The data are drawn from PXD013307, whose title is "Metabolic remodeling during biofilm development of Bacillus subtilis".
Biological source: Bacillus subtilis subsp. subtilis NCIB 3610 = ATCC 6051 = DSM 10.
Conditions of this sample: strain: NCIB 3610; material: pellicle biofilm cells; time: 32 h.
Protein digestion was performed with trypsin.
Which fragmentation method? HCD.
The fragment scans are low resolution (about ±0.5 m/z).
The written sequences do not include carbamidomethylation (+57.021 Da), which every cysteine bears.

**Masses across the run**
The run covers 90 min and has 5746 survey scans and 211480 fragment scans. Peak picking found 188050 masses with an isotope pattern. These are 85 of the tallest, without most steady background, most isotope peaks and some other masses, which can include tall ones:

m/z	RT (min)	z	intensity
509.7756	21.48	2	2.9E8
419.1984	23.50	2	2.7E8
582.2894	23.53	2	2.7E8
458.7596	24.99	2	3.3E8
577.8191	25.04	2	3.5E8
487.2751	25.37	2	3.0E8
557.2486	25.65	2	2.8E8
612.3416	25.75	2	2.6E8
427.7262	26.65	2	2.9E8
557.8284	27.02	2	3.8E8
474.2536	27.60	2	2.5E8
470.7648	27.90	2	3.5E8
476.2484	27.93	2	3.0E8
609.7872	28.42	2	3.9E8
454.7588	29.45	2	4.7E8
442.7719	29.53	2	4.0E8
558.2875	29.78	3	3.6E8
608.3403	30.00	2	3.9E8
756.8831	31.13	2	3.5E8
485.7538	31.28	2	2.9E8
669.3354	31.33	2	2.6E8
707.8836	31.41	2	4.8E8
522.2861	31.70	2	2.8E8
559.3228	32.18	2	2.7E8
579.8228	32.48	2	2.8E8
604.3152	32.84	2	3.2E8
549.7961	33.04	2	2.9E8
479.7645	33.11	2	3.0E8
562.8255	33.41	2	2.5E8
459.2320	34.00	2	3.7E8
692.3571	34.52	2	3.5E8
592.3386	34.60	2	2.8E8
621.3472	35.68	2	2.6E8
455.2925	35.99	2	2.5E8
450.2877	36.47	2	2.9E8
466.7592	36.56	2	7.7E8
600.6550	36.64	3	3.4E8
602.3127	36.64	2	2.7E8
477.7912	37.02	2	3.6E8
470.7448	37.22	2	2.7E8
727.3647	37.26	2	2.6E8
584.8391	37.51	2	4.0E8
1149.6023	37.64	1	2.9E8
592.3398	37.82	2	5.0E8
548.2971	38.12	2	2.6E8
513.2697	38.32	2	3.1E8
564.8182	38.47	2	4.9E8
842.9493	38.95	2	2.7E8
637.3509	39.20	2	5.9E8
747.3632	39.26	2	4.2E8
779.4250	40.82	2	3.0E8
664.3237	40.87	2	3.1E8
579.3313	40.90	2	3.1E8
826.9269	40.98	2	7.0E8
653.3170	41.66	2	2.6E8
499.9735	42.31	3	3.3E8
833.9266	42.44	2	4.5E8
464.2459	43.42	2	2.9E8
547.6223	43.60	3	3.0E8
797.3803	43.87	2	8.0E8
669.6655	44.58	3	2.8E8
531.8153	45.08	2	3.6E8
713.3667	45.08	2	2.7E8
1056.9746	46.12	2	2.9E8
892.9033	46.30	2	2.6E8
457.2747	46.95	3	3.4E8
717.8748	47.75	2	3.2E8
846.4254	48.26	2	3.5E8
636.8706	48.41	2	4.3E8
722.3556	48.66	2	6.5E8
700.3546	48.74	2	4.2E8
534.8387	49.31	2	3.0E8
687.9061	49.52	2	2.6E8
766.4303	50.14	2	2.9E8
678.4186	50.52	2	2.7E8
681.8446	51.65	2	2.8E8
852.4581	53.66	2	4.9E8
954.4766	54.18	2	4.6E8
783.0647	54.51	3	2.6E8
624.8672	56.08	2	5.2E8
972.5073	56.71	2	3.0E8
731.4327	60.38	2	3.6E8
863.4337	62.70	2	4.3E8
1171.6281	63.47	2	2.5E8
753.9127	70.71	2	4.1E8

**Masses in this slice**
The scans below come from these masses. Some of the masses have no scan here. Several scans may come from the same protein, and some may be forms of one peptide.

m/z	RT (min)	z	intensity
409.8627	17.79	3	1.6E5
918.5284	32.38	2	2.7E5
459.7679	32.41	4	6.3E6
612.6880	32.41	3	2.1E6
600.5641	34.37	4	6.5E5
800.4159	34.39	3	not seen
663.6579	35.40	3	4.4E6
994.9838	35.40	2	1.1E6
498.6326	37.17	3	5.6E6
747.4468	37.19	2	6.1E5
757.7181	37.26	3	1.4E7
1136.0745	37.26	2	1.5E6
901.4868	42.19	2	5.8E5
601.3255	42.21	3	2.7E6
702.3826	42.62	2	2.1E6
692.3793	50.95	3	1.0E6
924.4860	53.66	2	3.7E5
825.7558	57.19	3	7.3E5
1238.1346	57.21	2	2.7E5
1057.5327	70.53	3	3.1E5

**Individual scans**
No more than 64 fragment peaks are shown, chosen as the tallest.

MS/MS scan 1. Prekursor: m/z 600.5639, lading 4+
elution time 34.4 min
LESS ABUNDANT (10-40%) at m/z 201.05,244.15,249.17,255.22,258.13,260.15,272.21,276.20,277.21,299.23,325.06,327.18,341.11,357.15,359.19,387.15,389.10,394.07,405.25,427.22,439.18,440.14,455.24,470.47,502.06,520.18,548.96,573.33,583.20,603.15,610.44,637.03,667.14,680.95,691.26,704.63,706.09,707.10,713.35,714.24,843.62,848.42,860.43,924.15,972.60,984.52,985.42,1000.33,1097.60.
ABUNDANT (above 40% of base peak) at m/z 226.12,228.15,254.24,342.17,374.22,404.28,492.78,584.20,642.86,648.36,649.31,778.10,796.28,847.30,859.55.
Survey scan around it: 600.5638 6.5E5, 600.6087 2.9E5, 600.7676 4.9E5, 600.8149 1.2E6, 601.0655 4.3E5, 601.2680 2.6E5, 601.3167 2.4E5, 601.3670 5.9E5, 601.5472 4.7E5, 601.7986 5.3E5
Candidates: {"GTLANPQYEQTVIHGVATDTRK": "99%"}
Ion assignments: 244.15 -> a3; 260.15 -> y4++; 272.21 -> b3; 404.28 -> y3; 405.25 -> y3 13C; 439.18 -> b5-H2O; 492.78 -> y9++; 648.36 -> y17+++; 691.26 -> y6; 713.35 -> y13++; 778.10 -> y14++; 847.30 -> y8; 859.55 -> y15++; 984.52 -> y9; 985.42 -> y9 13C; 1097.60 -> y10

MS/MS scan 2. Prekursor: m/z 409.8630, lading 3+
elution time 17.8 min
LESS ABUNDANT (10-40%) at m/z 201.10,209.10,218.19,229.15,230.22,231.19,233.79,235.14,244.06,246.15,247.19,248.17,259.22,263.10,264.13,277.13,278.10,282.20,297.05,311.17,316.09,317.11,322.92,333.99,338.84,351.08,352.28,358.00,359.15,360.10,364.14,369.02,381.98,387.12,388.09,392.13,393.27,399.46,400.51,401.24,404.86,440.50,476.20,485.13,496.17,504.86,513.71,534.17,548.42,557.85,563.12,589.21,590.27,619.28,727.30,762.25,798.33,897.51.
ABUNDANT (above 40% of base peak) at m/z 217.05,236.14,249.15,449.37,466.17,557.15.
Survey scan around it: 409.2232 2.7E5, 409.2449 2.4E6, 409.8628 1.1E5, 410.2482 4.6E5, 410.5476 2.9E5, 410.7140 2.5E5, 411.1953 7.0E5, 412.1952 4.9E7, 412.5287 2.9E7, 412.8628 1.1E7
Candidates: {"RGHDPMNAAMK": "99%"}
Ion assignments: 233.79 -> b4++; 282.20 -> b5++; 351.08 -> b3; 381.98 -> y7++; 404.86 -> b7++; 440.50 -> b8++; 466.17 -> b4; 534.17 -> y5; 563.12 -> b5; 762.25 -> y7

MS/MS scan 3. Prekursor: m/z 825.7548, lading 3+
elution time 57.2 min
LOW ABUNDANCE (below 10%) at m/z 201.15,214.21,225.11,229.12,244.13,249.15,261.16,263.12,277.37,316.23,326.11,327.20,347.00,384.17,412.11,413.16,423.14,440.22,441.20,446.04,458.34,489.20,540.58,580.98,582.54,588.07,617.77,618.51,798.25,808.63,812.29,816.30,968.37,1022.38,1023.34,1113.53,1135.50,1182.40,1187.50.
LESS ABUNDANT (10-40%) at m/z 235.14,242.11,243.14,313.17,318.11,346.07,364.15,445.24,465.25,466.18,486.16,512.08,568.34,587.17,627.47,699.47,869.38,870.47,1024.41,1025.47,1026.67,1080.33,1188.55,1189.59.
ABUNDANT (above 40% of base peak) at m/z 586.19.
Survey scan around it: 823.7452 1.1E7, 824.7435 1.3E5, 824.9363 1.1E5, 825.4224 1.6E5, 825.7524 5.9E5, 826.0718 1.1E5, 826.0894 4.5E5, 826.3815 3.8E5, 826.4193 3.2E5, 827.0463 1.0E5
Candidates: {"IQAASEAYMGLVESGVGLIPGGGGNK": "99%"}
Ion assignments: 214.21 -> a2; 225.11 -> b2-NH3; 242.11 -> b2; 261.16 -> y2; 313.17 -> b3; 318.11 -> y3; 384.17 -> b4; 489.20 -> y6; 568.34 -> b11++ or y7-H2O; 586.19 -> y7; 587.17 -> y7 13C; 699.47 -> y8; 812.29 -> y9 or y18-H2O++; 816.30 -> b8-H2O; 869.38 -> y10; 870.47 -> y10 13C; 968.37 -> y11; 1022.38 -> b10; 1023.34 -> b10 13C; 1025.47 -> y12; 1135.50 -> b11

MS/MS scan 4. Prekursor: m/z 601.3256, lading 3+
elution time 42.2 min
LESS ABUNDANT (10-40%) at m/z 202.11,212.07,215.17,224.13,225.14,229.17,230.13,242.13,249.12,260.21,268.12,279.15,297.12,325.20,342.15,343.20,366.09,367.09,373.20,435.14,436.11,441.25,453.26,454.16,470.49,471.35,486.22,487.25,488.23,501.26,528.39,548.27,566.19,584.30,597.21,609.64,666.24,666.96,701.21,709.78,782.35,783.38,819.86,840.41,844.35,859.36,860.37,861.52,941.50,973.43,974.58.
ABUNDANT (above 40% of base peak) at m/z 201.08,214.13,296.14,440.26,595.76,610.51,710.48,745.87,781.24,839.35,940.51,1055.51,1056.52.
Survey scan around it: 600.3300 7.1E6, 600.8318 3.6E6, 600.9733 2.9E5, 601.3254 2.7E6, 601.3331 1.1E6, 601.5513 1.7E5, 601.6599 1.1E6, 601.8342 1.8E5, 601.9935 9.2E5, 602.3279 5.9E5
Candidates: {"QLAASLYDTGWRPPVK": "99%"}
Ion assignments: 214.13 -> a2; 224.13 -> b2-H2O; 229.17 -> y2-NH3; 242.13 -> b2; 296.14 -> b3-NH3; 325.20 -> y3-H2O; 343.20 -> y3; 440.26 -> y4; 453.26 -> b5-H2O; 528.39 -> y9++; 584.30 -> b6; 666.24 -> y11++; 709.78 -> y12++; 745.87 -> y13++; 781.24 -> y14++; 839.35 -> y7; 844.35 -> b8-H2O; 940.51 -> y8; 941.50 -> y8 13C; 1055.51 -> y9

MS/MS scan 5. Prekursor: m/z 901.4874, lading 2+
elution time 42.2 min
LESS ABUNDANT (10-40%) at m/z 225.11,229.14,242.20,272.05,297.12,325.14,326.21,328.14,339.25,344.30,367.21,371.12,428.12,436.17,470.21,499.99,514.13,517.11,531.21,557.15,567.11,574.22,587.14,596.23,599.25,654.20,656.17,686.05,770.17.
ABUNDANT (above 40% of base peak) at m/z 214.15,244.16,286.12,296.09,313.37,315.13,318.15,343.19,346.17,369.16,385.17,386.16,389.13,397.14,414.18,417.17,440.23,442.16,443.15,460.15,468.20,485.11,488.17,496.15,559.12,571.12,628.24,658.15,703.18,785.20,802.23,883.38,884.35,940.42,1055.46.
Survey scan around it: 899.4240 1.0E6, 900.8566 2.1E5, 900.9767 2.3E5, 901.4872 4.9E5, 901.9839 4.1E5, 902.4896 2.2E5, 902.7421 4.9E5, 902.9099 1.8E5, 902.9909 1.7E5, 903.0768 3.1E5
Same neutral mass as scan 4, at another charge and at about the same time. Recurring here: scan 4's b2, y3, y4, y8 and y9.
Candidates: {"QLAASLYDTGWRPPVK": "90%"}
Ion assignments: 214.15 -> a2; 225.11 -> b2-NH3; 242.20 -> b2; 325.14 -> y3-H2O; 343.19 -> y3; 367.21 -> b4-NH3; 440.23 -> y4; 567.11 -> b6-NH3; 596.23 -> y5; 940.42 -> y8; 1055.46 -> y9

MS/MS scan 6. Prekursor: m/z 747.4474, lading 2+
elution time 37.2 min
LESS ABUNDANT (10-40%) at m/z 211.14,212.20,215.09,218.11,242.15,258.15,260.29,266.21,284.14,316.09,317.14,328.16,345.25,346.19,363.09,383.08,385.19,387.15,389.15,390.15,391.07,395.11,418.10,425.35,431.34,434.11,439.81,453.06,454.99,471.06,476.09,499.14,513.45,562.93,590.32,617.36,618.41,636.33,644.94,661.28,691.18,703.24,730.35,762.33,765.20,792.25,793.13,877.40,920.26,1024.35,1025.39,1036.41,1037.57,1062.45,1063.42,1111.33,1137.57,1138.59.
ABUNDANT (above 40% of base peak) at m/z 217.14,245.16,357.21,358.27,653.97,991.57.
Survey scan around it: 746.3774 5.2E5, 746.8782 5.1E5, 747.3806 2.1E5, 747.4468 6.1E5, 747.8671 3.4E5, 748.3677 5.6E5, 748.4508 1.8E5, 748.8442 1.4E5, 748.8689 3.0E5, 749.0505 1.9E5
Candidates: {"KLEQHQLFIPLK": "98%"}
Ion assignments: 242.15 -> b2; 260.29 -> y2; 357.21 -> y3; 499.14 -> b4; 617.36 -> y5; 636.33 -> b5; 730.35 -> y6; 877.40 -> b7; 1024.35 -> b8; 1137.57 -> b9

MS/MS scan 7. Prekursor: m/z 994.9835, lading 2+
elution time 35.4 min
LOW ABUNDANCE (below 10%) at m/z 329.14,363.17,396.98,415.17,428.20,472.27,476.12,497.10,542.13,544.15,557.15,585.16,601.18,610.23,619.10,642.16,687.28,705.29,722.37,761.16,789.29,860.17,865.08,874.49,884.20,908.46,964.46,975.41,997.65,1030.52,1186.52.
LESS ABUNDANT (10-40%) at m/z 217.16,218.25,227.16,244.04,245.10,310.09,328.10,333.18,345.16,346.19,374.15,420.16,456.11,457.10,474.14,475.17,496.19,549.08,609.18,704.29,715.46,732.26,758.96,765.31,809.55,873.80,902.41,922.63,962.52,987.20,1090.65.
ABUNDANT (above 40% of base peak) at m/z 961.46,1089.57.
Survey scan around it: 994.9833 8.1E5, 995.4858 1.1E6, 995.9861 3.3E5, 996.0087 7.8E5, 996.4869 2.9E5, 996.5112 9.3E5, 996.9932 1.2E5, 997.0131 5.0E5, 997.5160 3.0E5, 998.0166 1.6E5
Candidates: {"ETDQISVNQDHLLYDAK": "90%"}
Ion assignments: 218.25 -> y2; 328.10 -> b3-H2O; 333.18 -> y3; 456.11 -> b4-H2O; 474.14 -> b4; 496.19 -> y4; 609.18 -> y5 or y10++; 722.37 -> y6; 997.65 -> b9-H2O

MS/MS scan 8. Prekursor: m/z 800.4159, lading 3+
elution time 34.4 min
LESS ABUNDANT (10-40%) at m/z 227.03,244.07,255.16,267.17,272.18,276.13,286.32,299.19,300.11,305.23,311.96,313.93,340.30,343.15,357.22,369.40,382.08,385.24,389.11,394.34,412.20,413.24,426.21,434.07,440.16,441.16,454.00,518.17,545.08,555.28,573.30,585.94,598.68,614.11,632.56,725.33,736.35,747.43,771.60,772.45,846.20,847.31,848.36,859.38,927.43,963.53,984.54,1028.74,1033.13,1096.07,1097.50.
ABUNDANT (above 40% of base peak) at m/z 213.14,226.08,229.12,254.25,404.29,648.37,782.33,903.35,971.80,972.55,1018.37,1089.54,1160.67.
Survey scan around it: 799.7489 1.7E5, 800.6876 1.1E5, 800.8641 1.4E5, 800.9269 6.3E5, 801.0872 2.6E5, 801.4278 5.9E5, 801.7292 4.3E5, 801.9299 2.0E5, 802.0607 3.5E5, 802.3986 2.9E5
Same neutral mass as scan 1, in a different charge state and at about the same time. Shared peaks include scan 1's b3, y3, y8, y9, y10, y15++ and y17+++.
Candidates: {"GTLANPQYEQTVIHGVATDTRK": "90%"}
Ion assignments: 244.07 -> a3; 272.18 -> b3; 343.15 -> b4; 404.29 -> y3; 440.16 -> b5-NH3; 598.68 -> y11++; 648.37 -> y17+++; 772.45 -> y7-H2O; 847.31 -> y8; 848.36 -> y8 13C; 859.38 -> y15++; 971.80 -> y17++; 984.54 -> y9; 1097.50 -> y10

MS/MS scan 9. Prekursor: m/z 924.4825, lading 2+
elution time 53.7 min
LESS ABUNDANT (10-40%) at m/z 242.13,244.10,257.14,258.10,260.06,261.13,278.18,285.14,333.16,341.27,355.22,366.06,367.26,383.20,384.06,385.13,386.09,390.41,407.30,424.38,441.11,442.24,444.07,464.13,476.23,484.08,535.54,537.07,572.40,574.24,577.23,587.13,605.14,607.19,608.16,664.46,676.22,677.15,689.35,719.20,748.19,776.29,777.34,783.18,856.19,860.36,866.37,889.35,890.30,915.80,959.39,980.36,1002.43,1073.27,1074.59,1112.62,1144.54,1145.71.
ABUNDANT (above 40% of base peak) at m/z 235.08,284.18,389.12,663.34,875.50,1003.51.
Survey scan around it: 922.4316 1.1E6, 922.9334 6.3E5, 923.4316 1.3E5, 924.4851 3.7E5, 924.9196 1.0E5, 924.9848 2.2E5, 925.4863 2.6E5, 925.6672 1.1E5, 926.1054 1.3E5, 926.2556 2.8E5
Candidates: {"VPGETGYAALLLGAEQMK": "99%"}
Ion assignments: 260.06 -> y2-H2O; 261.13 -> y2-NH3; 278.18 -> y2; 383.20 -> b4; 484.08 -> b5; 663.34 -> y6; 664.46 -> y6 13C; 676.22 -> a7; 776.29 -> y7; 889.35 -> y8; 959.39 -> b10; 1002.43 -> y9; 1144.54 -> y11

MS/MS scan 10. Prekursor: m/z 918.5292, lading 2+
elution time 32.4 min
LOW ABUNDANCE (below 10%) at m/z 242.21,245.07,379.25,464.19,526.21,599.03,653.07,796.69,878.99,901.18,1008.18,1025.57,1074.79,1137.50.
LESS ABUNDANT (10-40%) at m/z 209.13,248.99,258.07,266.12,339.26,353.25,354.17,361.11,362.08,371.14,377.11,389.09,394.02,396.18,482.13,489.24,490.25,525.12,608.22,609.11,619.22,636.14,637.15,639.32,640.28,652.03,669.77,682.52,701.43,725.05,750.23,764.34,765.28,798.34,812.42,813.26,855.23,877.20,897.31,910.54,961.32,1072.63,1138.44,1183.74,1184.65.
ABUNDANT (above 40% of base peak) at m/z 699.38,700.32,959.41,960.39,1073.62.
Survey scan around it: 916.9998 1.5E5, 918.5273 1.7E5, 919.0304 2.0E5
Relative to scan 6, the neutral mass is about 342.16 Da heavier. The peaks in common include that scan's b2, b5 and b9. Moved by the same mass: scan 6's y3 to 699.38 (y6 here), y5 to 959.41 (y8 here), y6 to 1072.63 (y9 here).
Candidates: {"KLEQHQLFIPLKGER": "99%"}
Ion assignments: 242.21 -> b2; 353.25 -> b3-H2O; 361.11 -> y3; 362.08 -> y3 13C; 371.14 -> b3; 482.13 -> b4-NH3; 489.24 -> y4; 608.22 -> a5; 619.22 -> b5-NH3; 636.14 -> b5; 699.38 -> y6; 700.32 -> y6 13C; 764.34 -> b6; 812.42 -> y7; 959.41 -> y8; 1072.63 -> y9; 1137.50 -> b9

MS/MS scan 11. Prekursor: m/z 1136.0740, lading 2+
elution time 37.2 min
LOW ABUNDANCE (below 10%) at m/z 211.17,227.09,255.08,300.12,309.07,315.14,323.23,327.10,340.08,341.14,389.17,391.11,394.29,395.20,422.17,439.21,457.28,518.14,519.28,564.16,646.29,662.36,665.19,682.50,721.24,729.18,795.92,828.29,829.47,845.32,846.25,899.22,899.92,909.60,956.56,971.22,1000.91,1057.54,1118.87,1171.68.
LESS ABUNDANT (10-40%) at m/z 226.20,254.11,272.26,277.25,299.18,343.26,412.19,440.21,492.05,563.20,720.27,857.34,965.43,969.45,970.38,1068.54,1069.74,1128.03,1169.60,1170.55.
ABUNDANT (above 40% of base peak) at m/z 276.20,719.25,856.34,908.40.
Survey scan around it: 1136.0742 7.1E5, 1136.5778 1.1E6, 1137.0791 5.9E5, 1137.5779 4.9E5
Against scan 8, this peptide measures about 128.09 Da lighter. Shared peaks include scan 8's b3 and b4. Shifted by that mass: scan 8's y3 to 276.20 (y2 here), y8 to 719.25 (y7 here), y9 to 856.34 (y8 here), y10 to 969.45 (y9 here).
Candidates: {"GTLANPQYEQTVIHGVATDTR": "99%"}
Ion assignments: 254.11 -> b3-H2O; 272.26 -> b3; 276.20 -> y2; 315.14 -> a4; 343.26 -> b4; 391.11 -> y3; 439.21 -> b5-H2O; 440.21 -> b5-NH3; 457.28 -> b5; 492.05 -> y4; 563.20 -> y5; 564.16 -> y5 13C; 662.36 -> y6; 665.19 -> b7-NH3; 682.50 -> b7; 719.25 -> y7; 720.27 -> y7 13C; 828.29 -> b8-NH3; 829.47 -> b8-NH3 13C; 845.32 -> b8; 856.34 -> y8; 857.34 -> y8 13C; 908.40 -> y16++; 965.43 -> y17++; 969.45 -> y9; 1068.54 -> y10; 1128.03 -> prec-NH3++; 1169.60 -> y11

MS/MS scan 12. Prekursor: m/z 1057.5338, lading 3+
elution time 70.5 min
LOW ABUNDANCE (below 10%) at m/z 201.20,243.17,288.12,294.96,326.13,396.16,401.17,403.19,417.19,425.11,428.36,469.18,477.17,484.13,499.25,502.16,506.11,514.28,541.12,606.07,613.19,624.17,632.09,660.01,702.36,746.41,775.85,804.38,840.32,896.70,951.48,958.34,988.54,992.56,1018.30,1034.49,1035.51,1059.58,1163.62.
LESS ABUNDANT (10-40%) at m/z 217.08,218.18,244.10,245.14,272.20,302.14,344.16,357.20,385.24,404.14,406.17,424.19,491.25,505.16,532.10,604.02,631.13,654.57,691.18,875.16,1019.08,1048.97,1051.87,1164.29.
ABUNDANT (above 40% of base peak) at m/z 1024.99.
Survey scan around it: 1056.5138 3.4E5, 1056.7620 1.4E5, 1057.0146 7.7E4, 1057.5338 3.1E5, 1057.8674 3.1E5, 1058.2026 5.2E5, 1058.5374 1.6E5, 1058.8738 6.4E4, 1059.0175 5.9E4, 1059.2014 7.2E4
Candidates: {"VPFGTEVDEEYLLEIEREAFLSLSGEAK": "99%"}
Ion assignments: 218.18 -> y2; 326.13 -> b3-H2O; 344.16 -> b3; 401.17 -> b4; 404.14 -> y4; 484.13 -> b5-H2O; 491.25 -> y5; 502.16 -> b5; 604.02 -> y6; 613.19 -> b6-H2O; 631.13 -> b6; 632.09 -> b6 13C; 654.57 -> y12++; 691.18 -> y7; 702.36 -> a7; 804.38 -> y8; 896.70 -> y16++; 951.48 -> y9; 1024.99 -> y27+++; 1034.49 -> y18++; 1163.62 -> y20++

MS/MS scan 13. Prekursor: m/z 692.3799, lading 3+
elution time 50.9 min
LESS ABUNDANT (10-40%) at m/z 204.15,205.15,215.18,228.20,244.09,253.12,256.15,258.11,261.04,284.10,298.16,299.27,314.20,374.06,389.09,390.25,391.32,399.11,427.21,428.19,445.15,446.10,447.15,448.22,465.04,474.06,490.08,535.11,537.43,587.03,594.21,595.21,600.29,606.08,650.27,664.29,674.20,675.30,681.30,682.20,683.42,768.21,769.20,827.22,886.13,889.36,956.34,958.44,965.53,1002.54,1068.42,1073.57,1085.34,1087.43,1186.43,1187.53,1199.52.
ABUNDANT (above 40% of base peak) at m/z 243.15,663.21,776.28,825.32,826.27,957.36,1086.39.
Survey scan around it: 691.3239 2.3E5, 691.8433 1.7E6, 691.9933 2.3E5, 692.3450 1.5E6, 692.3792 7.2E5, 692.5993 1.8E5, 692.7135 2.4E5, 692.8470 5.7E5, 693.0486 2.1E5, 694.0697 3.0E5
Relative to scan 9, this peptide measures about 227.17 Da heavier. Recurring here: scan 9's y6, y7 and y8.
Candidates: {"VKVPGETGYAALLLGAEQMK": "99%"}
Ion assignments: 228.20 -> b2; 261.04 -> y2-NH3; 389.09 -> y3-NH3 or y7++; 535.11 -> y4; 537.43 -> y10++ or b11++; 594.21 -> b12++; 650.27 -> b13++; 663.21 -> y6; 664.29 -> y6 13C; 776.28 -> y7; 826.27 -> y16++; 889.36 -> y8; 1002.54 -> y9 or b10; 1073.57 -> y10 or b11

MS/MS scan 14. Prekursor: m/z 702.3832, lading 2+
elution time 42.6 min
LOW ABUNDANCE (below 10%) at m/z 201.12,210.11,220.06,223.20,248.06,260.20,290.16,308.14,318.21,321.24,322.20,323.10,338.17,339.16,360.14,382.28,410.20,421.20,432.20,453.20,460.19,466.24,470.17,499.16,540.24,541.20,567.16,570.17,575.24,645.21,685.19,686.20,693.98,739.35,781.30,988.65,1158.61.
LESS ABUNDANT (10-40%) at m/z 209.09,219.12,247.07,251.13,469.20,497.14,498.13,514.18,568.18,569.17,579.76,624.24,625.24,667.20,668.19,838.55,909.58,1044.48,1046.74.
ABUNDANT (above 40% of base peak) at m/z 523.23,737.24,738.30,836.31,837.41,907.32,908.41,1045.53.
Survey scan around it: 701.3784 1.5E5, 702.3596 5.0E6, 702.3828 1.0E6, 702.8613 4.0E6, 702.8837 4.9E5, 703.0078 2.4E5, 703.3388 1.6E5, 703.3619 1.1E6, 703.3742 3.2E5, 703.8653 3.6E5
Candidates: {"DMIHAVLGTKYR": "90%"}
Ion assignments: 219.12 -> a2; 247.07 -> b2; 338.17 -> y2; 360.14 -> b3; 466.24 -> y3; 469.20 -> a4; 497.14 -> b4; 523.23 -> y9++; 540.24 -> a5; 567.16 -> y4; 568.18 -> b5; 579.76 -> y10++; 624.24 -> y5; 667.20 -> b6; 737.24 -> y6; 836.31 -> y7; 837.41 -> b8; 838.55 -> b8 13C; 907.32 -> y8; 1044.48 -> y9

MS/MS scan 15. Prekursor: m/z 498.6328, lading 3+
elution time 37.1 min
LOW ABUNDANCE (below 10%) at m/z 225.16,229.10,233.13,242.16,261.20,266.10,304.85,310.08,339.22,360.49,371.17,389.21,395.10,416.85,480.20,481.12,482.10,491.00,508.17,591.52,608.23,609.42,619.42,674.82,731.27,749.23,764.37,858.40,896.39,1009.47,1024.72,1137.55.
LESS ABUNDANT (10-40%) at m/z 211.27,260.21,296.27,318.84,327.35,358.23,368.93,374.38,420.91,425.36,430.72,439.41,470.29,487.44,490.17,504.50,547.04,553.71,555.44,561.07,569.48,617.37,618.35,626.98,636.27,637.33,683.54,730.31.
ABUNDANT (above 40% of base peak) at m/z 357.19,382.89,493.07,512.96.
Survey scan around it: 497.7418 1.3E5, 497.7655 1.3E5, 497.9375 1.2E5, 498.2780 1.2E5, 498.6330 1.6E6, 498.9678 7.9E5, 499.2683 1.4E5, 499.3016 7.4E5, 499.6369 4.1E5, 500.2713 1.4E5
Same neutral mass as scan 6, in a different charge state and at about the same time. Shared peaks include scan 6's b2, b5, b9, y2, y3, y5 and y6.
Candidates: {"KLEQHQLFIPLK": "99%"}
Ion assignments: 225.16 -> b2-NH3; 242.16 -> b2; 260.21 -> y2; 318.84 -> b5++; 339.22 -> y3-H2O; 357.19 -> y3; 358.23 -> y3 13C; 371.17 -> b3; 382.89 -> b6++; 430.72 -> b7-NH3++ or b7-H2O++; 439.41 -> b7++; 470.29 -> y4; 512.96 -> b8++; 569.48 -> b9++; 617.37 -> y5; 626.98 -> y10++; 636.27 -> b5; 637.33 -> b5 13C; 683.54 -> y11++; 730.31 -> y6; 731.27 -> y6 13C; 764.37 -> b6; 858.40 -> y7; 1137.55 -> b9

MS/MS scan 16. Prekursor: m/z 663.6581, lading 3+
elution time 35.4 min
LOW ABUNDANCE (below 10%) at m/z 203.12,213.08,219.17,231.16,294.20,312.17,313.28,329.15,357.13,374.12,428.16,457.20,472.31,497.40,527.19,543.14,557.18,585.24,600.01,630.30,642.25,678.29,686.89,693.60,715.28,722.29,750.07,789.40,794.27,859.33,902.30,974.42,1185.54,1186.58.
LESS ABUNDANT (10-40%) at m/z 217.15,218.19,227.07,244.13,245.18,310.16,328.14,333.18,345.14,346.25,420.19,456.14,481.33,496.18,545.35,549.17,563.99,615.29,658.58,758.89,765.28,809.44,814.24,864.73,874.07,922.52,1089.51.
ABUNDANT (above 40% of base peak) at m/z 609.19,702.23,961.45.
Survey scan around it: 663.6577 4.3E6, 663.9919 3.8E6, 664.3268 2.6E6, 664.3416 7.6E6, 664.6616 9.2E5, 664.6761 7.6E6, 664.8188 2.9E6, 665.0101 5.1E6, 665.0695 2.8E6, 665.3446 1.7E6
Same neutral mass as scan 7, at another charge and at about the same time. The peaks in common include that scan's y2, y3, y4 and y6.
Candidates: {"ETDQISVNQDHLLYDAK": "99%"}
Ion assignments: 203.12 -> a2; 213.08 -> b2-H2O; 218.19 -> y2; 231.16 -> b2; 328.14 -> b3-H2O; 333.18 -> y3; 456.14 -> b4-H2O; 496.18 -> y4; 609.19 -> y5 or y10++; 658.58 -> y11++; 702.23 -> y12++; 722.29 -> y6; 758.89 -> y13++; 859.33 -> y7; 974.42 -> y8

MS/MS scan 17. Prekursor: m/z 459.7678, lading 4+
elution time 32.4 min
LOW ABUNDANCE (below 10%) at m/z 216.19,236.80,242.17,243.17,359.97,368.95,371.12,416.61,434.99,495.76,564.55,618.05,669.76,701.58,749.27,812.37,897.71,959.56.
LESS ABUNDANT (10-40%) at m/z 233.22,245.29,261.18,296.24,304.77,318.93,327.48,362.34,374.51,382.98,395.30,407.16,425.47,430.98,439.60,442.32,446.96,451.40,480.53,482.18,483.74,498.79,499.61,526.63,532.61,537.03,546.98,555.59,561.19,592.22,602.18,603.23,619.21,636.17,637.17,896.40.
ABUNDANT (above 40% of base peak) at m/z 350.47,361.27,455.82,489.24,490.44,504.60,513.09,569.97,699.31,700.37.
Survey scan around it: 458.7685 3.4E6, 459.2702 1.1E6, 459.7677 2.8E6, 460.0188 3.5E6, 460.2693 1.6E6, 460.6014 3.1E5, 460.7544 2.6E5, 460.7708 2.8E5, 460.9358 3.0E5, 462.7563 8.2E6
Same neutral mass as scan 10, in a different charge state and at about the same time. The peaks in common include that scan's b2, b3, b5, y3, y4, y6, y7 and y8.
Candidates: {"KLEQHQLFIPLKGER": "99%"}
Ion assignments: 242.17 -> b2; 245.29 -> y4++; 361.27 -> y3; 362.34 -> y3 13C; 371.12 -> b3; 382.98 -> b6++; 439.60 -> b7++; 480.53 -> y8++; 482.18 -> b4-NH3; 489.24 -> y4; 513.09 -> b8++; 537.03 -> y9++; 602.18 -> y5; 603.23 -> y5 13C; 618.05 -> b10++; 619.21 -> b5-NH3; 636.17 -> b5; 637.17 -> b5 13C; 699.31 -> y6; 700.37 -> y6 13C; 812.37 -> y7; 959.56 -> y8

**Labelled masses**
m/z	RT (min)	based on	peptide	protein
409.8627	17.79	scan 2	RGHDPMNAAMK	fadN
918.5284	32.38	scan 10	KLEQHQLFIPLKGER	murF
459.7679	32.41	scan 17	KLEQHQLFIPLKGER	murF
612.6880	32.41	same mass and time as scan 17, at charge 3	KLEQHQLFIPLKGER	murF
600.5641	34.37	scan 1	GTLANPQYEQTVIHGVATDTRK	murF
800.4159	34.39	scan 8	GTLANPQYEQTVIHGVATDTRK	murF
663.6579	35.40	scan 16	ETDQISVNQDHLLYDAK	fadN
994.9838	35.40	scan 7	ETDQISVNQDHLLYDAK	fadN
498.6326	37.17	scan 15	KLEQHQLFIPLK	murF
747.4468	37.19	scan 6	KLEQHQLFIPLK	murF
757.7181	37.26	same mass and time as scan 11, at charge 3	GTLANPQYEQTVIHGVATDTR	murF
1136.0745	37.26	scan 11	GTLANPQYEQTVIHGVATDTR	murF
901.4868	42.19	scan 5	QLAASLYDTGWRPPVK	fadN
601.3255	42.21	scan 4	QLAASLYDTGWRPPVK	fadN
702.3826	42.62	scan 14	DMIHAVLGTKYR	a variant or close relative of murF
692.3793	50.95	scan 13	VKVPGETGYAALLLGAEQMK	fadN
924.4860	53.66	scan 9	VPGETGYAALLLGAEQMK	fadN
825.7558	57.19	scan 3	IQAASEAYMGLVESGVGLIPGGGGNK	fadN
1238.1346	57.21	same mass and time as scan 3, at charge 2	IQAASEAYMGLVESGVGLIPGGGGNK	fadN
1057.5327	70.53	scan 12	VPFGTEVDEEYLLEIEREAFLSLSGEAK	fadN

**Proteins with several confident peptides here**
- Scans 1, 6, 8, 10, 11, 14, 15 and 17: 5 peptides of UDP-N-acetylmuramoyl-tripeptide--D-alanyl-D-alanine ligase (murF, P96613) or of its close relatives.
- Scans 2, 3, 4, 5, 7, 9, 12, 13 and 16: 7 peptides of Probable 3-hydroxyacyl-CoA dehydrogenase (fadN, O32178). These scans cover residues 597-622, 631-641, 666-698, 701-720 and 745-772 of its 789 residues.